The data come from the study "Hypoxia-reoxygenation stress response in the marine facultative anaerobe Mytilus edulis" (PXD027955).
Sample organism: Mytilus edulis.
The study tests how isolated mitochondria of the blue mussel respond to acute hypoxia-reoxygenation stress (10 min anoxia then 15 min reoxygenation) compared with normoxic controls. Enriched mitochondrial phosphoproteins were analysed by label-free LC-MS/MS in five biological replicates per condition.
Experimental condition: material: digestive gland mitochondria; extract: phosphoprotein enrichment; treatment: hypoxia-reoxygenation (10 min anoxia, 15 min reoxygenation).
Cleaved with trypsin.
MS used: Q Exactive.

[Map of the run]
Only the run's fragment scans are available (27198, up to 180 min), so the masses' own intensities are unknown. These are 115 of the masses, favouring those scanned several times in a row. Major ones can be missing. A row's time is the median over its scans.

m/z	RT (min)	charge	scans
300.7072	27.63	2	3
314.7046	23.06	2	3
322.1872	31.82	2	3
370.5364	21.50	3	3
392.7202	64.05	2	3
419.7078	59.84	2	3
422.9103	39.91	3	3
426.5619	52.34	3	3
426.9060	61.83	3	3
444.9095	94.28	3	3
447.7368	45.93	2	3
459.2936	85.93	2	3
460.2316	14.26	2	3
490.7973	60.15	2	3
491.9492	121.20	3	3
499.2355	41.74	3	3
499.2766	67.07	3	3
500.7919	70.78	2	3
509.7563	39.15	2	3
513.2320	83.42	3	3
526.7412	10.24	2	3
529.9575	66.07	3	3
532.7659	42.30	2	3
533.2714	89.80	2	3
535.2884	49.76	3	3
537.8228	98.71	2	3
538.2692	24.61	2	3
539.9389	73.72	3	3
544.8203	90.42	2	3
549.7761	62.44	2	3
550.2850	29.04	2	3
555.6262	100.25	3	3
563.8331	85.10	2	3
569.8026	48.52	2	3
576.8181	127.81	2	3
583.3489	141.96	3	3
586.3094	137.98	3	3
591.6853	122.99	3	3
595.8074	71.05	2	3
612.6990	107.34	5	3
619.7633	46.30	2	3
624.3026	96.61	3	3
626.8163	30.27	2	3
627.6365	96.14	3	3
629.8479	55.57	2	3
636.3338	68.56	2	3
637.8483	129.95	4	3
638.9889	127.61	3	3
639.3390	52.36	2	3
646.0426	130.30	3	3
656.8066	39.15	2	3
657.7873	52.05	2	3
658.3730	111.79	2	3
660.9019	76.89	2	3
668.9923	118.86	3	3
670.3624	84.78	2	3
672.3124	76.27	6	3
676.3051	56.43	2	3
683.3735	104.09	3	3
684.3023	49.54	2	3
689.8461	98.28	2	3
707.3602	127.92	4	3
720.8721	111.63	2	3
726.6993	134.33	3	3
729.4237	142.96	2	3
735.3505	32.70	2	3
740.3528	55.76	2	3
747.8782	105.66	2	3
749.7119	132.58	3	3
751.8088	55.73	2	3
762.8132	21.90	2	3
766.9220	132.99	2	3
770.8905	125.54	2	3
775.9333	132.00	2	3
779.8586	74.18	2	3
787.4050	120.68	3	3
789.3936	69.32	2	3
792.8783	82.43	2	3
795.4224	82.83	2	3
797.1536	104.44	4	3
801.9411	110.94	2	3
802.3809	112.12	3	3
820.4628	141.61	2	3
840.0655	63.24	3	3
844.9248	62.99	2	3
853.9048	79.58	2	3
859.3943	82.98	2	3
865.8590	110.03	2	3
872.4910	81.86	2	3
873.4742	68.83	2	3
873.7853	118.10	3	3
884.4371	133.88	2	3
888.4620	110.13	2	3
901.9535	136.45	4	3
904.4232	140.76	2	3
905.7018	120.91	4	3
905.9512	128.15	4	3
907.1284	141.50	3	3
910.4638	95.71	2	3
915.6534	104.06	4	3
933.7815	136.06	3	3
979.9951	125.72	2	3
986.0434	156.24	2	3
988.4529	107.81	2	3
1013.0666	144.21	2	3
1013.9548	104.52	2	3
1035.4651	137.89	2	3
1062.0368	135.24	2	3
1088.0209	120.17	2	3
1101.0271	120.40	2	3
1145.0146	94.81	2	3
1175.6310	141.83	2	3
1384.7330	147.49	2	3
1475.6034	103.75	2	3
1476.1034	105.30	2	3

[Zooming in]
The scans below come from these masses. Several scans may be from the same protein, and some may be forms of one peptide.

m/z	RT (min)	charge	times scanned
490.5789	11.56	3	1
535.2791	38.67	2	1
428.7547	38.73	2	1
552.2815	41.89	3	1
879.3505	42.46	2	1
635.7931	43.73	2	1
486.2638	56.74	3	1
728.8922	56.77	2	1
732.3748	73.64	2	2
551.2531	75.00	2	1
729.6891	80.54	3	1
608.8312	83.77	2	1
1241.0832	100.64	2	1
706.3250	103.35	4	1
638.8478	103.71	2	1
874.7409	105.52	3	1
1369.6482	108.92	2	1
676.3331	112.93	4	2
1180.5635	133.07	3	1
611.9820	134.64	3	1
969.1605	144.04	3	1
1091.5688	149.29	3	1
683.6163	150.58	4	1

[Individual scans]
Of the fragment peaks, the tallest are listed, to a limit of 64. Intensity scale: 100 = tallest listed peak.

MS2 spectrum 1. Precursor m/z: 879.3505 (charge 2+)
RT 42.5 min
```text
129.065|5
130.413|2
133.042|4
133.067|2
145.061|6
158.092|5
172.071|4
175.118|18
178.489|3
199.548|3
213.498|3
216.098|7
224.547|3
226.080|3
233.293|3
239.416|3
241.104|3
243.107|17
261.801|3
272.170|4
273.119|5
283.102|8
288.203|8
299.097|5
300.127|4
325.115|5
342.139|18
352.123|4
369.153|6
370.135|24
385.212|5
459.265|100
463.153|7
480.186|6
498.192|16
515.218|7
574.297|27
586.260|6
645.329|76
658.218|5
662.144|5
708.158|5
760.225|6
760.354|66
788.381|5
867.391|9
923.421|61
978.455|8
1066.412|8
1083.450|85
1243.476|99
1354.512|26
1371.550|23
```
Sequence: SGAGNQC(+57.02)C(+57.02)YDAN(+0.98)GNLR [99%]
Peaks accounted for:
m/z 459.265: y4
m/z 1243.476: y10
m/z 1083.450: y9
m/z 645.329: y6
m/z 760.354: y7
m/z 923.421: y8
m/z 574.297: y5
m/z 1354.512: y11-NH3
m/z 370.135: b5-NH3
m/z 1371.550: y11
m/z 175.118: y1
m/z 243.107: int NQ
m/z 498.192: b6-NH3
m/z 1066.412: y9-NH3
m/z 288.203: y2
m/z 515.218: b6
m/z 216.098: b3
m/z 145.061: b2
m/z 369.153: b5-H2O
m/z 158.092: y1-NH3
m/z 273.119: b4
m/z 129.065: int GA
m/z 658.218: b7-NH3
m/z 172.071: int GN
m/z 300.127: int GNQ
m/z 133.042: C(cam) immonium

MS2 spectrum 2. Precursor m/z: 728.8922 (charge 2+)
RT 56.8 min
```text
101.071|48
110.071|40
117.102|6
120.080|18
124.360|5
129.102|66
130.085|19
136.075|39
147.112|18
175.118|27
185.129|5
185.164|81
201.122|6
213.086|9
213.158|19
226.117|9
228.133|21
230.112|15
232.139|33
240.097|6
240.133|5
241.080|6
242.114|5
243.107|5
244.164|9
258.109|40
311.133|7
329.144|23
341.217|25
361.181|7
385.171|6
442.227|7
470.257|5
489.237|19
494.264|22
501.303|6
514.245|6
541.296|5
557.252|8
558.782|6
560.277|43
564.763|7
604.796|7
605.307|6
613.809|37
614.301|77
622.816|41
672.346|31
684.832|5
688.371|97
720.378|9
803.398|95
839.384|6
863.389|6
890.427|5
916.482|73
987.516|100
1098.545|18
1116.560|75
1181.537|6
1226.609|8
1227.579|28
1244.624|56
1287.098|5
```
Sequence: LVQEALDKAQEGR [99%]
Peaks accounted for:
m/z 987.516: y9
m/z 688.371: y6
m/z 803.398: y7
m/z 185.164: a2
m/z 614.301: y11-NH3^2
m/z 1116.560: y10
m/z 916.482: y8
m/z 1244.624: y11
m/z 101.071: Q immonium
m/z 560.277: y5
m/z 622.816: y11^2
m/z 258.109: int QE
m/z 613.809: y11-H2O^2
m/z 232.139: y2
m/z 672.346: y12^2
m/z 1227.579: y11-NH3
m/z 175.118: y1
m/z 341.217: b3
m/z 329.144: int QEA
m/z 494.264: y9^2
m/z 228.133: int VQ
m/z 489.237: y4
m/z 213.158: b2
m/z 1098.545: y10-H2O
m/z 230.112: int QE-CO
m/z 720.378: precursor-NH3^2
m/z 1226.609: y11-H2O
m/z 442.227: int QEAL
m/z 311.133: int QEA-H2O
m/z 361.181: y3
m/z 558.782: y10^2
m/z 240.097: int QE-H2O
m/z 541.296: b5
m/z 470.257: b4
m/z 185.129: int AL

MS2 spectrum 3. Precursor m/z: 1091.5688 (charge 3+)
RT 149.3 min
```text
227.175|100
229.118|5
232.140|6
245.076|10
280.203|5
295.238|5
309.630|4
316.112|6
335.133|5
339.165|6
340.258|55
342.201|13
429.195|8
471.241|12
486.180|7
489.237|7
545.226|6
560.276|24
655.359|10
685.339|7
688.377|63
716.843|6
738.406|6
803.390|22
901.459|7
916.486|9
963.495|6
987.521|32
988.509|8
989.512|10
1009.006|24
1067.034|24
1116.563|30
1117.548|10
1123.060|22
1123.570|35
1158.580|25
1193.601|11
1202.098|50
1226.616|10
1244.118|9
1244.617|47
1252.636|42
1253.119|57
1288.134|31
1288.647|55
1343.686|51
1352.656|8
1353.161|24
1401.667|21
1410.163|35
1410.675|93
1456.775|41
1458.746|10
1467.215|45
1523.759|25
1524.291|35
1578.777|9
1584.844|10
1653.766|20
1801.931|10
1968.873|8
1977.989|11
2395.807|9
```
Sequence: ILLLDEATSALDSESEKLVQEALDKAQEGR picked at isotope +1 [99%]
Peaks accounted for:
m/z 227.175: b2
m/z 1410.675: y26^2 isotope
m/z 688.377: y6
m/z 340.258: b3
m/z 1343.686: y12
m/z 1202.098: y22^2
m/z 1244.617: y11
m/z 1252.636: y23^2
m/z 1456.775: y13
m/z 1410.163: y26^2
m/z 1123.570: y20^2 isotope
m/z 987.521: y9
m/z 1288.134: y24^2
m/z 1116.563: y10
m/z 1158.580: y21^2
m/z 1009.006: y18^2
m/z 1353.161: y25^2 isotope
m/z 560.276: y5
m/z 803.390: y7
m/z 1123.060: y20^2
m/z 1401.667: y26-NH3^2
m/z 342.201: int LLD
m/z 471.241: int LLDE
m/z 1193.601: y22-NH3^2
m/z 1226.616: y11-H2O
m/z 245.076: int DE
m/z 1584.844: y14
m/z 1244.118: y23-NH3^2
m/z 916.486: y8
m/z 1352.656: y25^2
m/z 429.195: int LDEA
m/z 489.237: y4
m/z 316.112: int DEA
m/z 232.140: y2
m/z 229.118: int LD

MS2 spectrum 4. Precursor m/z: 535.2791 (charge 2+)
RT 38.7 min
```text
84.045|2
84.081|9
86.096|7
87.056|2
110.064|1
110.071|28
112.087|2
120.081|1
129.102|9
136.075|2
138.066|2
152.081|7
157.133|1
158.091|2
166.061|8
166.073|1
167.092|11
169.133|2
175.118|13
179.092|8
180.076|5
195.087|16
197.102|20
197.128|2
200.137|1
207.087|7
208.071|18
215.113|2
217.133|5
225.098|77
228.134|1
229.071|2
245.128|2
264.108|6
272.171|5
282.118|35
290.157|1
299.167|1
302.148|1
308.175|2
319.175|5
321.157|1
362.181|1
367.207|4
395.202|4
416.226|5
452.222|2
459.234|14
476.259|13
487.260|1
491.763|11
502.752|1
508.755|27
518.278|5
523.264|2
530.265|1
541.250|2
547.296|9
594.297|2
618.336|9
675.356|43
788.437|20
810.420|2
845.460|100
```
Sequence: SHGLGAAPFGR [99%]
Peaks accounted for:
m/z 845.460: y9
m/z 225.098: b2
m/z 675.356: y7
m/z 282.118: b3
m/z 110.071: H immonium
m/z 788.437: y8
m/z 197.102: a2
m/z 195.087: int HG
m/z 459.234: y4-NH3
m/z 476.259: y4
m/z 175.118: y1
m/z 167.092: int HG-CO
m/z 491.763: y10^2
m/z 618.336: y6
m/z 547.296: y5
m/z 207.087: b2-H2O
m/z 86.096: L/I immonium
m/z 264.108: b3-H2O
m/z 217.133: int PF-CO
m/z 367.207: a4
m/z 395.202: b4
m/z 245.128: int PF
m/z 158.091: y1-NH3
m/z 594.297: b7
m/z 452.222: b5
m/z 523.264: b6
m/z 112.087: R-NH3 immonium
m/z 215.113: y2-NH3
m/z 530.265: y5-NH3
m/z 120.081: F immonium
m/z 228.134: int GLG
m/z 302.148: int PFG
m/z 362.181: y3-NH3

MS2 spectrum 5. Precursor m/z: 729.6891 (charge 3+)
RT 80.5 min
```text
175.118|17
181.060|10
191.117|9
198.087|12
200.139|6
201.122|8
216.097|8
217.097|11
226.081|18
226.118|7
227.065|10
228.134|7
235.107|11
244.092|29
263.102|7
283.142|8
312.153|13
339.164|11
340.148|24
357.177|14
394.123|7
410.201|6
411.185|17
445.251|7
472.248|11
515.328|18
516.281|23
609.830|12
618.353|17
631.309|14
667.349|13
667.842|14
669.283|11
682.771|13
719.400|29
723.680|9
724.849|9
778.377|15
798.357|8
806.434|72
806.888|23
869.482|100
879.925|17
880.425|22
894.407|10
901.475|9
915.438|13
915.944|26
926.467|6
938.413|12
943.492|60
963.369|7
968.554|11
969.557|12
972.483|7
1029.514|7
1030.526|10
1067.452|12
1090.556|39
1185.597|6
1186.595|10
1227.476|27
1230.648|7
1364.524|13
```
Sequence: QDIAFYDDKFHSTGALTTR picked at isotope +1 [99%]
Peaks accounted for:
m/z 806.434: y8
m/z 943.492: y9
m/z 1090.556: y10
m/z 244.092: b2
m/z 719.400: y7
m/z 915.944: y16^2 isotope
m/z 340.148: b3-NH3
m/z 880.425: y15^2 isotope
m/z 226.081: b2-H2O
m/z 879.925: y15^2
m/z 175.118: y1
m/z 618.353: y6
m/z 411.185: b4-NH3
m/z 357.177: b3
m/z 667.349: y12^2
m/z 915.438: y16^2
m/z 609.830: y11^2
m/z 472.248: y9^2
m/z 339.164: b3-H2O
m/z 227.065: b2-NH3
m/z 723.680: precursor-NH3^3
m/z 724.849: y13^2
m/z 216.097: a2
m/z 394.123: int YDD
m/z 410.201: b4-H2O
m/z 926.467: y9-NH3

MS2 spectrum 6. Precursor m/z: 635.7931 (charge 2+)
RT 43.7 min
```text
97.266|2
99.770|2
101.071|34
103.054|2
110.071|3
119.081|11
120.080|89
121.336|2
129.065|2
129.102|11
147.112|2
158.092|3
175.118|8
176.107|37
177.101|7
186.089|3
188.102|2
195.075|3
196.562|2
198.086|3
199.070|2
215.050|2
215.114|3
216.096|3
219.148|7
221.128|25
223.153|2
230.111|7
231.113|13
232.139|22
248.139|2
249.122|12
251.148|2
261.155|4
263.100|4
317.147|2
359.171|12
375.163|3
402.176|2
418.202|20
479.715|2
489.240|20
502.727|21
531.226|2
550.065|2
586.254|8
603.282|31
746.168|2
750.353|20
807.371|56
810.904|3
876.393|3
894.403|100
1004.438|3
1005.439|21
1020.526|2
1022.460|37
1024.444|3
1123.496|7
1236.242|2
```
Sequence: FTQSGFNAGEGR [99%]
Peaks accounted for:
m/z 894.403: y9
m/z 120.080: F immonium
m/z 807.371: y8
m/z 1022.460: y10
m/z 101.071: Q immonium
m/z 603.282: y6
m/z 221.128: a2
m/z 232.139: y2
m/z 502.727: y10-H2O^2
m/z 1005.439: y10-NH3
m/z 750.353: y7
m/z 418.202: y4
m/z 489.240: y5
m/z 231.113: b2-H2O
m/z 249.122: b2
m/z 359.171: b3-H2O
m/z 175.118: y1
m/z 586.254: y6-NH3
m/z 230.111: int TQ
m/z 216.096: int QS
m/z 876.393: y9-H2O
m/z 158.092: y1-NH3
m/z 198.086: int QS-H2O
m/z 215.114: y2-NH3
m/z 129.065: int AG
m/z 188.102: int QS-CO

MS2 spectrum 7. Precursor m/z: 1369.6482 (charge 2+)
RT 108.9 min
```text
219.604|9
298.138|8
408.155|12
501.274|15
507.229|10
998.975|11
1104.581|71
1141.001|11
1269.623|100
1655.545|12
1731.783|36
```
Sequence: ESVLPM(+15.99)YVAPSYDPPIC(+57.02)SVDQPTR picked at isotope +1 [60%]
Peaks accounted for:
m/z 1269.623: y11
m/z 1731.783: y15
m/z 501.274: y4
m/z 507.229: int PM(+15.99)YV
m/z 298.138: b3-H2O

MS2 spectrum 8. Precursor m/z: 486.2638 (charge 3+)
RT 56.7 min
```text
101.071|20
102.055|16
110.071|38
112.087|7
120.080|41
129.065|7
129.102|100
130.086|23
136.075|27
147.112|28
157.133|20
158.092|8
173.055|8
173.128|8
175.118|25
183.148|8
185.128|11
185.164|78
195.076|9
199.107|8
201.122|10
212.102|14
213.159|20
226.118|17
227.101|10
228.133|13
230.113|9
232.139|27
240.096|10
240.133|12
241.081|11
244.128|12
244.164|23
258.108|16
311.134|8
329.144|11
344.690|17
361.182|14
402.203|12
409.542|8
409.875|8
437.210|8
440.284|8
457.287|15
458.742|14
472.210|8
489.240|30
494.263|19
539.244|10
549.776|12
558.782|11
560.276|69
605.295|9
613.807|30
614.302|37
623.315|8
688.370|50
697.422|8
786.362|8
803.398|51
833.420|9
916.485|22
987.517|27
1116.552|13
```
The same neutral mass as scan 2, at another charge and at about the same time. The peaks in common include that scan's y5, y6, y7, y8, y9, y9^2, y10 and y10^2.
Sequence: LVQEALDKAQEGR [99%]
Peaks accounted for:
m/z 185.164: a2
m/z 560.276: y5
m/z 803.398: y7
m/z 688.370: y6
m/z 614.302: y11-NH3^2
m/z 613.807: y11-H2O^2
m/z 489.240: y4
m/z 232.139: y2
m/z 987.517: y9
m/z 175.118: y1
m/z 916.485: y8
m/z 213.159: b2
m/z 101.071: Q immonium
m/z 157.133: int AL-CO
m/z 494.263: y9^2
m/z 344.690: y6^2
m/z 102.055: E immonium
m/z 258.108: int QE
m/z 458.742: y8^2
m/z 361.182: y3
m/z 228.133: int VQ
m/z 1116.552: y10
m/z 244.128: int DK
m/z 549.776: y10-H2O^2
m/z 402.203: y7^2
m/z 185.128: int AL
m/z 329.144: int QEA
m/z 558.782: y10^2
m/z 240.096: int QE-H2O
m/z 230.113: int QE-CO
m/z 311.134: int QEA-H2O
m/z 158.092: y1-NH3
m/z 472.210: y4-NH3
m/z 112.087: R-NH3 immonium

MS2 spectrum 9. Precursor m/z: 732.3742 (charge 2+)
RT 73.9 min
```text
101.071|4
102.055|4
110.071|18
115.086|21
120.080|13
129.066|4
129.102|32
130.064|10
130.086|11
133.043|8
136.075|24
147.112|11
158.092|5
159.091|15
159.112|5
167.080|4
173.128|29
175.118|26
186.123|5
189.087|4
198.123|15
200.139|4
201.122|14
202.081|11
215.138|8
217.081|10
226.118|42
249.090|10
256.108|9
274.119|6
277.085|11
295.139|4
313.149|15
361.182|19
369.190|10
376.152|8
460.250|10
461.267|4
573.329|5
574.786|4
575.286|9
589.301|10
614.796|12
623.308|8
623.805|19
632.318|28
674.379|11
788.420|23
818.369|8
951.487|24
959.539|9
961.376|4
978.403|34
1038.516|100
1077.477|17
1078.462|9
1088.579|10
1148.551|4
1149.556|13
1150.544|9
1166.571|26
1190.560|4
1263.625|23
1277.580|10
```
Sequence: SLPQSYNTLVGER [99%]
Peaks accounted for:
m/z 1038.516: y9
m/z 226.118: int PQ
m/z 173.128: a2
m/z 632.318: y11^2
m/z 1166.571: y10
m/z 175.118: y1
m/z 951.487: y8
m/z 136.075: Y immonium
m/z 1263.625: y11
m/z 788.420: y7
m/z 623.805: y11-NH3^2
m/z 361.182: y3
m/z 198.123: int PQ-CO
m/z 313.149: int PQS
m/z 201.122: b2
m/z 1149.556: y10-NH3
m/z 674.379: y6
m/z 460.250: y4
m/z 215.138: int TL
m/z 623.308: y11-H2O^2
m/z 158.092: y1-NH3
m/z 573.329: y5
m/z 102.055: E immonium
m/z 295.139: int PQS-H2O
m/z 101.071: Q immonium
m/z 574.786: y10-H2O^2
m/z 1148.551: y10-H2O

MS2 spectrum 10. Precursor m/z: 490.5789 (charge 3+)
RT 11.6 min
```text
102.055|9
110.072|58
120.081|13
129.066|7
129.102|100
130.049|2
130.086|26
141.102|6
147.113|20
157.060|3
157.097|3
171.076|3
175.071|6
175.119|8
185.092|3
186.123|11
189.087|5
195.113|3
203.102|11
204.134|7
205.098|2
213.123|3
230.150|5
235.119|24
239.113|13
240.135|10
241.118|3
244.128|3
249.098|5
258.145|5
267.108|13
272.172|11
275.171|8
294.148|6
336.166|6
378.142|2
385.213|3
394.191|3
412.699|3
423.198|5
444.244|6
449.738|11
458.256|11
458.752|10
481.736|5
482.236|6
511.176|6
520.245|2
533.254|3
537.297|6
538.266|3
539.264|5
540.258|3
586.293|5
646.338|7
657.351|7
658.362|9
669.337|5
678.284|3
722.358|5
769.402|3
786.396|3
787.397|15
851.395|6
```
Sequence: HEEDKGKLEEAGK [99%]
Peaks accounted for:
m/z 129.102: y1-H2O
m/z 110.072: H immonium
m/z 130.086: y1-NH3
m/z 147.113: y1
m/z 239.113: a2
m/z 267.108: b2
m/z 186.123: y2-H2O
m/z 102.055: E immonium
m/z 275.171: y3
m/z 646.338: y6
m/z 204.134: y2
m/z 511.176: b4
m/z 249.098: b2-H2O
m/z 258.145: y3-NH3
m/z 412.699: b7^2
m/z 533.254: y5
m/z 678.284: b6-H2O
m/z 378.142: b3-H2O

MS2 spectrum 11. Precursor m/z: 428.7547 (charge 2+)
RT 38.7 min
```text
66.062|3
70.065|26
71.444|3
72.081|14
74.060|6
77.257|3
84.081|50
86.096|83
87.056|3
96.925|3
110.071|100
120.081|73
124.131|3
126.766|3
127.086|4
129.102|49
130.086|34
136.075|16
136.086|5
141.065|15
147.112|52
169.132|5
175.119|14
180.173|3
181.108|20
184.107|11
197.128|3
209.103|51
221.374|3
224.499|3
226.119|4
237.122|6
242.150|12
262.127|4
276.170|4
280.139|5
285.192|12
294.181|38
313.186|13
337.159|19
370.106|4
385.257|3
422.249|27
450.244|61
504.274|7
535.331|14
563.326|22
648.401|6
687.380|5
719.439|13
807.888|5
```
Sequence: HAAGLIFK [99%]
Peaks accounted for:
m/z 110.071: H immonium
m/z 86.096: L/I immonium
m/z 120.081: F immonium
m/z 450.244: b5
m/z 147.112: y1
m/z 209.103: b2
m/z 84.081: K-NH3 immonium
m/z 129.102: y1-H2O
m/z 294.181: y2
m/z 130.086: y1-NH3
m/z 422.249: a5
m/z 563.326: b6
m/z 181.108: a2
m/z 337.159: b4
m/z 535.331: a6
m/z 719.439: y7
m/z 313.186: int AAGL
m/z 242.150: int AGL
m/z 648.401: y6
m/z 280.139: b3
m/z 262.127: b3-H2O
m/z 276.170: y2-H2O

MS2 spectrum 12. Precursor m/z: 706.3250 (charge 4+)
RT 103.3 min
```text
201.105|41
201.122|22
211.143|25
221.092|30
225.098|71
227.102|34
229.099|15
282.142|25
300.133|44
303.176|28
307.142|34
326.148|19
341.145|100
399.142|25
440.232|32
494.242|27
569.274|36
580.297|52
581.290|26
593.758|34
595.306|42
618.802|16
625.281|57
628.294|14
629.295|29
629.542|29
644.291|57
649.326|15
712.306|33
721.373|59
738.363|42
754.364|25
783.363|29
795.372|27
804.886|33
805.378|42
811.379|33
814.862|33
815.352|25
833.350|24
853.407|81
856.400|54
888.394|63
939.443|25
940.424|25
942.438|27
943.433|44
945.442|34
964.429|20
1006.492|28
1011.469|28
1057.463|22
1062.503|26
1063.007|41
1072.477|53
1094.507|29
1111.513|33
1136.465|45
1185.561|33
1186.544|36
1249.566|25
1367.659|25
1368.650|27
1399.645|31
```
Sequence: GYSPPMPAMIFGQGHIETFDGM(+15.99)HQR picked at isotope +2 [90%]
Peaks accounted for:
m/z 888.394: y15^2
m/z 625.281: y10^2
m/z 644.291: y5
m/z 856.400: y15-CH4SO^2
m/z 1072.477: y9-CH4SO
m/z 1136.465: y9
m/z 943.433: y8-CH4SO
m/z 1063.007: y19-CH4SO^2 isotope
m/z 1185.561: y10-CH4SO
m/z 712.306: b7-H2O
m/z 814.862: y14^2
m/z 440.232: y3
m/z 221.092: b2
m/z 1094.507: y19^2
m/z 303.176: y2
m/z 494.242: int PPMPA
m/z 1062.503: y19-CH4SO^2
m/z 282.142: int SPP
m/z 1249.566: b12

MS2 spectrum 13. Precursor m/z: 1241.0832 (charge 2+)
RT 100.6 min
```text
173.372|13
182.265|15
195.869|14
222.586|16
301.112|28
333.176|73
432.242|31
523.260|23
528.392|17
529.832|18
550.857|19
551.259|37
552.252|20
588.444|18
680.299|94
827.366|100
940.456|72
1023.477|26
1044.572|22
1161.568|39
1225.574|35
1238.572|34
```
Sequence: DANIHEFITSQPM(+15.99)GYDTIVGEK [90%]
Peaks accounted for:
m/z 827.366: b7
m/z 680.299: b6
m/z 333.176: y3
m/z 940.456: b8
m/z 551.259: b5
m/z 1225.574: y11
m/z 1238.572: b11-H2O
m/z 432.242: y4
m/z 301.112: b3
m/z 1023.477: b9-H2O
m/z 523.260: a5

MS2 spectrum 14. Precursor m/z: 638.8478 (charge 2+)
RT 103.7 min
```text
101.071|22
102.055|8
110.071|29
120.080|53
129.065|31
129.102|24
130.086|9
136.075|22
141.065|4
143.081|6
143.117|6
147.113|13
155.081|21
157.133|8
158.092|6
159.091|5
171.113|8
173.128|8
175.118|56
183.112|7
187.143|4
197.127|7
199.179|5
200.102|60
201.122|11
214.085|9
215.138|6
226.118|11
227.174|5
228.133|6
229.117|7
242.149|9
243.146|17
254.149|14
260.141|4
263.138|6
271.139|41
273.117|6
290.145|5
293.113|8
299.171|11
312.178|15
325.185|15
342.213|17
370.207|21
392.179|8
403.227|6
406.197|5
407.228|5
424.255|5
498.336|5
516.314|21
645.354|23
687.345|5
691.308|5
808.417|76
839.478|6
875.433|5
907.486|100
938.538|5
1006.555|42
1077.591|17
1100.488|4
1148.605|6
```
Sequence: GAAAVVYEIIDR [99%]
Peaks accounted for:
m/z 907.486: y7
m/z 808.417: y6
m/z 200.102: b3
m/z 175.118: y1
m/z 1006.555: y8
m/z 271.139: b4
m/z 129.065: b2
m/z 645.354: y5
m/z 101.071: a2
m/z 136.075: Y immonium
m/z 516.314: y4
m/z 370.207: b5
m/z 342.213: a5
m/z 1077.591: y9
m/z 243.146: a4
m/z 201.122: int ID-CO
m/z 242.149: int AAV
m/z 293.113: int YE
m/z 171.113: int AV
m/z 102.055: E immonium
m/z 392.179: int VYE
m/z 229.117: int ID
m/z 273.117: y2-NH3
m/z 143.117: int AV-CO
m/z 263.138: int VY
m/z 143.081: int AA
m/z 403.227: y3
m/z 158.092: y1-NH3
m/z 227.174: int II
m/z 290.145: y2
m/z 406.197: int YEI
m/z 199.179: int II-CO

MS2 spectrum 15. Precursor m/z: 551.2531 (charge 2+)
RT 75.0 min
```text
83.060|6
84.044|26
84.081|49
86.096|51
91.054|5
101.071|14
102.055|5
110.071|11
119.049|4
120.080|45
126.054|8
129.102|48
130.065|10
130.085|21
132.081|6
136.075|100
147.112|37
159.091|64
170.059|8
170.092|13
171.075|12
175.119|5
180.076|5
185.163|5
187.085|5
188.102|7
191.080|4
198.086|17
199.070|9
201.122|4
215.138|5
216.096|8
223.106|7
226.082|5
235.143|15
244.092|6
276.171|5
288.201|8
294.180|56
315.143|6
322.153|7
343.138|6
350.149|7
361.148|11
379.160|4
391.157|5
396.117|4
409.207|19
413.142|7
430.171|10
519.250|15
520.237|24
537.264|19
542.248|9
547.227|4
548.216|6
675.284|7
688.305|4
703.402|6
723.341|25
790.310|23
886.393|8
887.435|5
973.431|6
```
Sequence: QSYWQDFK [99%]
Peaks accounted for:
m/z 136.075: Y immonium
m/z 159.091: W immonium
m/z 294.180: y2
m/z 84.081: K-NH3 immonium
m/z 129.102: y1-H2O
m/z 120.080: F immonium
m/z 147.112: y1
m/z 84.044: Q-NH3 immonium
m/z 723.341: y5
m/z 520.237: y4-NH3
m/z 790.310: b6-H2O
m/z 130.085: y1-NH3
m/z 537.264: y4
m/z 409.207: y3
m/z 198.086: b2-H2O
m/z 519.250: y4-H2O
m/z 101.071: a1
m/z 361.148: b3-H2O
m/z 430.171: int WQD
m/z 542.248: precursor-H2O^2
m/z 199.070: b2-NH3
m/z 216.096: b2
m/z 188.102: a2
m/z 322.153: int YW-CO
m/z 350.149: int YW
m/z 675.284: b5-H2O
m/z 244.092: int QD
m/z 548.216: b4-NH3
m/z 315.143: int WQ
m/z 973.431: y7
m/z 391.157: int QDF
m/z 276.171: y2-H2O
m/z 379.160: b3
m/z 547.227: b4-H2O

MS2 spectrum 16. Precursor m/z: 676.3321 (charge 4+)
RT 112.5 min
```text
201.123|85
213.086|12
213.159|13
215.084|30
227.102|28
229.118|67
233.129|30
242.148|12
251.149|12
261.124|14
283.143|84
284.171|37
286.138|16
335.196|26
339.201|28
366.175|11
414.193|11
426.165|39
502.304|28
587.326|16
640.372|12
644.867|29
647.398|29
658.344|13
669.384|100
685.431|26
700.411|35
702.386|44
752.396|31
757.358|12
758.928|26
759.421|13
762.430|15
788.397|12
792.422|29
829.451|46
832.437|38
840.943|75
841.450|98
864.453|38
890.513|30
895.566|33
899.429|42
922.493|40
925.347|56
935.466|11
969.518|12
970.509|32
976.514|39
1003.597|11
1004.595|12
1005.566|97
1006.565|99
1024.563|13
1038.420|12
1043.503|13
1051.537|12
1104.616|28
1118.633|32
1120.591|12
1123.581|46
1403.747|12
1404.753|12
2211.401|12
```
Sequence: FYDPESGEIM(+15.99)IDGIDIKDLHLHK picked at isotope +1 [99%]
Peaks accounted for:
m/z 283.143: a2
m/z 925.347: b8
m/z 702.386: y12^2
m/z 426.165: b3
m/z 832.437: y14^2
m/z 284.171: y2
m/z 1118.633: y9
m/z 890.513: y7
m/z 644.867: y11^2
m/z 647.398: y5
m/z 502.304: y8^2
m/z 758.928: y13^2
m/z 286.138: int IDG
m/z 762.430: y6
m/z 1404.753: y12 isotope
m/z 1403.747: y12
m/z 1004.595: y8 isotope
m/z 366.175: int DLH
m/z 1003.597: y8

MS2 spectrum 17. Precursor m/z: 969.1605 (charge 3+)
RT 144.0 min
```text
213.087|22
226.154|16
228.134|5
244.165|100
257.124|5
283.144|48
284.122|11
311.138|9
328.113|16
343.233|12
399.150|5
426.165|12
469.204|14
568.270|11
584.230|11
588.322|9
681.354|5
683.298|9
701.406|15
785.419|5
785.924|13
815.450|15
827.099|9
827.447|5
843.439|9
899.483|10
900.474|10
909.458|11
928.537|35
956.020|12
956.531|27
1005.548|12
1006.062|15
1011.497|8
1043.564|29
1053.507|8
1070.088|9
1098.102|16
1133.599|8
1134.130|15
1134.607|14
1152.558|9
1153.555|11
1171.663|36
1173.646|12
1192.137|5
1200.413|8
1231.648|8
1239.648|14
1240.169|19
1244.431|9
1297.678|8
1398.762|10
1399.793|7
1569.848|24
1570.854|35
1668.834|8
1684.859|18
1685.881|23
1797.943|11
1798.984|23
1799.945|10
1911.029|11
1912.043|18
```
Sequence: FYDPDAGQVLLDGNNIKDLNLNWLR picked at isotope +2 [99%]
Peaks accounted for:
m/z 283.144: a2
m/z 1171.663: y9
m/z 1570.854: y13 isotope
m/z 928.537: y7
m/z 1043.564: y8
m/z 1569.848: y13
m/z 1912.043: y16 isotope
m/z 1684.859: y14
m/z 328.113: int DPD
m/z 1098.102: y19^2
m/z 815.450: y6
m/z 701.406: y5
m/z 1239.648: y22^2
m/z 469.204: int PDAGQ
m/z 785.924: y13^2 isotope
m/z 426.165: b3
m/z 956.020: y16^2
m/z 1005.548: y17^2
m/z 1797.943: y15
m/z 284.122: int PDA
m/z 1911.029: y16
m/z 568.270: int PDAGQV
m/z 899.483: y15^2
m/z 1398.762: y11
m/z 588.322: y4
m/z 311.138: b2
m/z 1133.599: y20^2
m/z 785.419: y13^2
m/z 399.150: int DPDA
m/z 257.124: int AGQ

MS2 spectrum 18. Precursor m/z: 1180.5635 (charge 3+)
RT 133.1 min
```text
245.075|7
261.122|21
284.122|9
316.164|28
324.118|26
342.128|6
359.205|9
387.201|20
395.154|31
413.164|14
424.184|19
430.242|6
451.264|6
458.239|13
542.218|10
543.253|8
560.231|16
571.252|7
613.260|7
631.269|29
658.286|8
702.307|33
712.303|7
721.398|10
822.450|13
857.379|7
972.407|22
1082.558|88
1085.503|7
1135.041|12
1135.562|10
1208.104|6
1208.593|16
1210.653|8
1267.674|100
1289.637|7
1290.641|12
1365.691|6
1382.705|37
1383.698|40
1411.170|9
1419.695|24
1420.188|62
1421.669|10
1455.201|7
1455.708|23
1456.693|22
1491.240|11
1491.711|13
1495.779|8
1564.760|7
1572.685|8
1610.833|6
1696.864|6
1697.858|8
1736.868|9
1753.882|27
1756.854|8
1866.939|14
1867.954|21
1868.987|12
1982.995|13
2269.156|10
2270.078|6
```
Sequence: EDPAFAAPYYFSAQDIGSNLN(+0.98)GKPYTGNVLYR [99%]
Peaks accounted for:
m/z 1267.674: y11
m/z 1082.558: y9
m/z 1420.188: y25^2 isotope
m/z 1383.698: y12 isotope
m/z 1382.705: y12
m/z 702.307: b7
m/z 395.154: b4-H2O
m/z 631.269: b6
m/z 316.164: int PAF
m/z 1753.882: y16
m/z 324.118: b3-H2O
m/z 1419.695: y25^2
m/z 1455.708: y26^2 isotope
m/z 1867.954: y17 isotope
m/z 261.122: int PY
m/z 387.201: int PAFA
m/z 424.184: int PYY
m/z 560.231: b5
m/z 413.164: b4
m/z 1866.939: y17
m/z 458.239: int PAFAA
m/z 822.450: y7
m/z 542.218: b5-H2O
m/z 721.398: y6
m/z 1736.868: y16-NH3
m/z 1411.170: y25-NH3^2
m/z 284.122: int DPA
m/z 1210.653: y10
m/z 1495.779: y13
m/z 1697.858: y15 isotope
m/z 658.286: int PYYFS
m/z 571.252: int PYYF
m/z 245.075: b2
m/z 1289.637: y23^2
m/z 1455.201: y26^2
m/z 613.260: b6-H2O
m/z 342.128: b3
m/z 451.264: y3
m/z 1365.691: y12-NH3
m/z 1696.864: y15
m/z 1208.104: y22^2

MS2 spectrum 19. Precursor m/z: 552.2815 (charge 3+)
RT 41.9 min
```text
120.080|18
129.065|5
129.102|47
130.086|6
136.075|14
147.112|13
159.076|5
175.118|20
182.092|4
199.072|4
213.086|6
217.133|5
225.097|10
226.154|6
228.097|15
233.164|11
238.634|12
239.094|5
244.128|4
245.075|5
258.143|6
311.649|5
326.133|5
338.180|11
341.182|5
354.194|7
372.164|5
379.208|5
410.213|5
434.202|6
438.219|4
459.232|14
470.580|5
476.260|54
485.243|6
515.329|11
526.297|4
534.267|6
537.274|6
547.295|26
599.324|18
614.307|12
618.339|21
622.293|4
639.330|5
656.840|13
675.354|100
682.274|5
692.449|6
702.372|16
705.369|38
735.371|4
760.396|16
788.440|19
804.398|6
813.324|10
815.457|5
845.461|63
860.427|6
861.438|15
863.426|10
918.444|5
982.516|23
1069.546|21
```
Against scan 4, this peptide measures about 585.28 Da heavier. Shared peaks include scan 4's y1, y4, y5, y6, y7, y8 and y9.
Sequence: GSTPDKSHGLGAAPFGR [99%]
Peaks accounted for:
m/z 675.354: y7
m/z 845.461: y9
m/z 476.260: y4
m/z 705.369: y14^2
m/z 547.295: y5
m/z 982.516: y10
m/z 1069.546: y11
m/z 618.339: y6
m/z 175.118: y1
m/z 788.440: y8
m/z 599.324: y12^2
m/z 120.080: F immonium
m/z 228.097: b3-H2O
m/z 459.232: y4-NH3
m/z 656.840: y13^2
m/z 238.634: y4^2
m/z 338.180: y7^2
m/z 225.097: int SH
m/z 434.202: b9^2
m/z 213.086: int PD
m/z 470.580: y14^3
m/z 129.065: int GA
m/z 379.208: y3
m/z 410.213: int KSHG
m/z 341.182: int PDK
m/z 622.293: int PDKSHG
m/z 244.128: int DK

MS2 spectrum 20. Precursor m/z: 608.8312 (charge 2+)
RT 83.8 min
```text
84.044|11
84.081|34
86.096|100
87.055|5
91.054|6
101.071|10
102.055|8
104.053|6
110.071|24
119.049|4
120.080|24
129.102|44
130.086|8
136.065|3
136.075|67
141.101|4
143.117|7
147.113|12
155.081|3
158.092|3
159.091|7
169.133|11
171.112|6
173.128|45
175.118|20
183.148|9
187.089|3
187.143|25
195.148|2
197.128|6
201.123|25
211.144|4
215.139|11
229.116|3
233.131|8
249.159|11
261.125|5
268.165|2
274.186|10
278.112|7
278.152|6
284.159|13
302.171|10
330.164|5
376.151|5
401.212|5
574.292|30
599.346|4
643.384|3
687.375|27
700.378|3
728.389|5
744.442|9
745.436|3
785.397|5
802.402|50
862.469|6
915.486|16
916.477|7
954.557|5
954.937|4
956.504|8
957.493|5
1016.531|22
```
Sequence: SLTIDIGNEVR [99%]
Peaks accounted for:
m/z 86.096: L/I immonium
m/z 802.402: y7
m/z 173.128: a2
m/z 574.292: y5
m/z 687.375: y6
m/z 201.123: b2
m/z 187.143: int LT-CO
m/z 1016.531: y9
m/z 175.118: y1
m/z 915.486: y8
m/z 284.159: b3-H2O
m/z 84.044: E-H2O immonium
m/z 215.139: int LT
m/z 302.171: b3
m/z 274.186: y2
m/z 102.055: E immonium
m/z 143.117: int IG-CO
m/z 197.128: int LT-H2O
m/z 171.112: int IG
m/z 330.164: int TID
m/z 87.055: N immonium
m/z 700.378: b7
m/z 158.092: y1-NH3
m/z 229.116: int ID

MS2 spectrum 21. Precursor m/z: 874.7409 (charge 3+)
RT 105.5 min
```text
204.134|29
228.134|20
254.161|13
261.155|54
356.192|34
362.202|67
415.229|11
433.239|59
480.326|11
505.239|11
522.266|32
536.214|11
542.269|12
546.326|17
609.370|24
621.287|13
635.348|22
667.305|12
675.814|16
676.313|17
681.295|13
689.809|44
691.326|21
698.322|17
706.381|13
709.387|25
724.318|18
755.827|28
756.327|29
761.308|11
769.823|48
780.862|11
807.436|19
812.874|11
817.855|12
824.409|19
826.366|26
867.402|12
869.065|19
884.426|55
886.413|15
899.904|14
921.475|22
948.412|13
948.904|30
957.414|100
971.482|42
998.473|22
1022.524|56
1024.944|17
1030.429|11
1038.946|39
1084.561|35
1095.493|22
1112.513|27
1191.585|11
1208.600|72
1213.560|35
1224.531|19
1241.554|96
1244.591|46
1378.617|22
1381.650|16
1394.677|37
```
Sequence: RPLLEC(+57.02)DNNEHC(+57.02)LFDYIATGGK [99%]
Peaks accounted for:
m/z 957.414: b15^2
m/z 1241.554: b10
m/z 362.202: y4
m/z 433.239: y5
m/z 884.426: b7
m/z 261.155: y3
m/z 769.823: b12^2
m/z 1244.591: y11
m/z 689.809: b11^2
m/z 971.482: y9
m/z 1038.946: b16^2
m/z 1213.560: a10
m/z 1084.561: y10
m/z 948.904: b15-NH3^2
m/z 204.134: y2
m/z 1112.513: b9
m/z 826.366: b13^2
m/z 709.387: y7
m/z 609.370: b5
m/z 1378.617: b11
m/z 1095.493: b17^2
m/z 998.473: b8
m/z 691.326: y12^2
m/z 869.065: precursor-NH3^3
m/z 824.409: y8
m/z 1224.531: b10-NH3
m/z 546.326: y6
m/z 1381.650: y12
m/z 899.904: b14^2
m/z 621.287: b10^2
m/z 681.295: b11-NH3^2
m/z 948.412: b15-H2O^2
m/z 254.161: b2
m/z 817.855: b13-NH3^2
m/z 867.402: b7-NH3
m/z 761.308: b12-NH3^2
m/z 1030.429: b16-NH3^2
m/z 415.229: y5-H2O
m/z 812.874: y14^2
m/z 480.326: b4
m/z 536.214: int C(+57.02)LFD
Probable second peptide in the scan: LNQWWTNTAINNFK (2+, m/z 875.44): b2 228.134, b3 356.192, y4 522.266, b4 542.269, y5 635.348, y6 706.381, y7 807.436, y8 921.475, y9 1022.524, y10 1208.600, y11 1394.677

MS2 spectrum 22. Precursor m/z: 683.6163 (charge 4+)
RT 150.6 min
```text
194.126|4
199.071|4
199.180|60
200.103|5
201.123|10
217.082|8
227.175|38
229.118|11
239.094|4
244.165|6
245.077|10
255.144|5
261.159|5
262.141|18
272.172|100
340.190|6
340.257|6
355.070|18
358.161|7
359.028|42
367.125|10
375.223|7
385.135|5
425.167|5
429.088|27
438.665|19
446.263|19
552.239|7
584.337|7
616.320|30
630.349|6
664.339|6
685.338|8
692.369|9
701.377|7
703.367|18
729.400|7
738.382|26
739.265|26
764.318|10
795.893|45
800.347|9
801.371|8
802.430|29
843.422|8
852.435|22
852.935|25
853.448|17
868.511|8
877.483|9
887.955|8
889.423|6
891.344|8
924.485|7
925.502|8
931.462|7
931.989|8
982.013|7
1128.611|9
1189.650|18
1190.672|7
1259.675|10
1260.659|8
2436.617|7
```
Sequence: ILLLDEATSALDSESEKLVQEALDK picked at isotope +1 [99%]
Peaks accounted for:
m/z 199.180: a2
m/z 795.893: y14^2
m/z 227.175: b2
m/z 802.430: y7
m/z 738.382: y13^2
m/z 852.935: y15^2 isotope
m/z 852.435: y15^2
m/z 446.263: y4
m/z 262.141: y2
m/z 703.367: y6
m/z 1259.675: y11
m/z 887.955: y16^2
m/z 685.338: y6-H2O
m/z 843.422: y15-H2O^2
m/z 982.013: y18^2
m/z 358.161: int LDE
m/z 375.223: y3
m/z 931.462: y17^2
m/z 630.349: y11^2
m/z 340.257: b3

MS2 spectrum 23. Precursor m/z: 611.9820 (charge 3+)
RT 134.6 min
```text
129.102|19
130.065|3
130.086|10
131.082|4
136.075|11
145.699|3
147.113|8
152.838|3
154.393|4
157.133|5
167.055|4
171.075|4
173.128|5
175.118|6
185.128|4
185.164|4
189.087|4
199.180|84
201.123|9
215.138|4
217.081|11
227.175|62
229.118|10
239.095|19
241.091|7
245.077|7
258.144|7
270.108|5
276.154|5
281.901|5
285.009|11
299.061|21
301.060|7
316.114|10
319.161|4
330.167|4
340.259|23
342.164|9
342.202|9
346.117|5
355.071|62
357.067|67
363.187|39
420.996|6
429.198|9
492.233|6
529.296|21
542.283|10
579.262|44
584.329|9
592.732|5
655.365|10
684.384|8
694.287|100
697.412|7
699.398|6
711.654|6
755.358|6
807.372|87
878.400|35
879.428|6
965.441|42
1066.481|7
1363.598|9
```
Sequence: ILLLDEATSALDSESEK [99%]
Peaks accounted for:
m/z 694.287: y6
m/z 807.372: y7
m/z 199.180: a2
m/z 227.175: b2
m/z 579.262: y5
m/z 965.441: y9
m/z 363.187: y3
m/z 878.400: y8
m/z 340.259: b3
m/z 129.102: y1-H2O
m/z 217.081: int SE
m/z 229.118: int LD
m/z 316.114: int DEA
m/z 130.086: y1-NH3
m/z 1363.598: y13-H2O
m/z 201.123: int LD-CO
m/z 429.198: int LDEA
m/z 342.202: int LLD
m/z 147.113: y1
m/z 1066.481: y10
m/z 258.144: y2-H2O
m/z 245.077: int DE
m/z 697.412: b6
m/z 492.233: y4
m/z 157.133: int AL-CO
m/z 276.154: y2
m/z 185.128: int AL
m/z 189.087: int TS
m/z 171.075: int TS-H2O

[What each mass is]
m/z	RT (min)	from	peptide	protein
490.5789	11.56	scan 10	HEEDKGKLEEAGK	ABCB1 (A0A8S3SN35)
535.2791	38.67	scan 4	SHGLGAAPFGR	Uncharacterized protein (A0A8S3TN38)
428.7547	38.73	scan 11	HAAGLIFK	ABCB1 (A0A8S3SN35)
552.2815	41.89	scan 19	GSTPDKSHGLGAAPFGR	Uncharacterized protein (A0A8S3TN38)
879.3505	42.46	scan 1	SGAGNQC(+57.02)C(+57.02)YDAN(+0.98)GNLR	Uncharacterized protein (A0A8S3TN38)
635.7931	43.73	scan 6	FTQSGFNAGEGR	Uncharacterized protein (A0A8S3TN38)
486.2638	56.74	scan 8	LVQEALDKAQEGR	ABCB1 (A0A8S3SN35)
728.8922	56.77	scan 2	LVQEALDKAQEGR	ABCB1 (A0A8S3SN35)
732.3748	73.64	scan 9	SLPQSYNTLVGER	ABCB1 (A0A8S3SN35)
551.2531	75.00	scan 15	QSYWQDFK	Uncharacterized protein (A0A8S3TN38)
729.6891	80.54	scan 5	QDIAFYDDKFHSTGALTTR picked at isotope +1	ABCB1 (A0A8S3SN35)
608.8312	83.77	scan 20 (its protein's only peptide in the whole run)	SLTIDIGNEVR	BET1 (A0A8S3PVQ3) (rests on one peptide)
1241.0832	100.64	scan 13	DANIHEFITSQPM(+15.99)GYDTIVGEK	ABCB1 (A0A8S3SN35)
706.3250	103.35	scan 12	GYSPPMPAMIFGQGHIETFDGM(+15.99)HQR picked at isotope +2	Uncharacterized protein (A0A8S3TN38)
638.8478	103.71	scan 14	GAAAVVYEIIDR	ABCB1 (A0A8S3SN35)
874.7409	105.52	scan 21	RPLLEC(+57.02)DNNEHC(+57.02)LFDYIATGGK	Uncharacterized protein (A0A8S3TN38)
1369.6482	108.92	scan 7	ESVLPM(+15.99)YVAPSYDPPIC(+57.02)SVDQPTR picked at isotope +1 (uncertain)	Uncharacterized protein (A0A8S3TN38), if the peptide is right
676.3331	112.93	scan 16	FYDPESGEIM(+15.99)IDGIDIKDLHLHK picked at isotope +1	ABCB1 (A0A8S3SN35)
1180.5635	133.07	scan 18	EDPAFAAPYYFSAQDIGSNLN(+0.98)GKPYTGNVLYR	Uncharacterized protein (A0A8S3TN38)
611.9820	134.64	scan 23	ILLLDEATSALDSESEK	ABCB1 (A0A8S3SN35)
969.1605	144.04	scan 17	FYDPDAGQVLLDGNNIKDLNLNWLR picked at isotope +2	ABCB1 (A0A8S3SN35)
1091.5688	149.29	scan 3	ILLLDEATSALDSESEKLVQEALDKAQEGR picked at isotope +1	ABCB1 (A0A8S3SN35)
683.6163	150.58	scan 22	ILLLDEATSALDSESEKLVQEALDK picked at isotope +1	ABCB1 (A0A8S3SN35)

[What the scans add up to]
- Scans 1, 4, 6, 12, 15, 18, 19 and 21: 8 peptides of Uncharacterized protein (MEDL_47722, A0A8S3TN38). These scans cover residues 87-118, 205-216, 493-508, 516-532, 575-599, 691-698 and 822-843 of its 1950 residues. Scan 7 may belong here too.
- Scans 2, 3, 5, 8, 9, 10, 11, 13, 14, 16, 17, 22 and 23: 12 peptides of ABCB1 (MEDL_34698, A0A8S3SN35). These scans cover residues 175-186, 258-282, 330-342, 624-642, 708-720, 828-835, 911-933, 975-996 and 1020-1049 of its 1102 residues.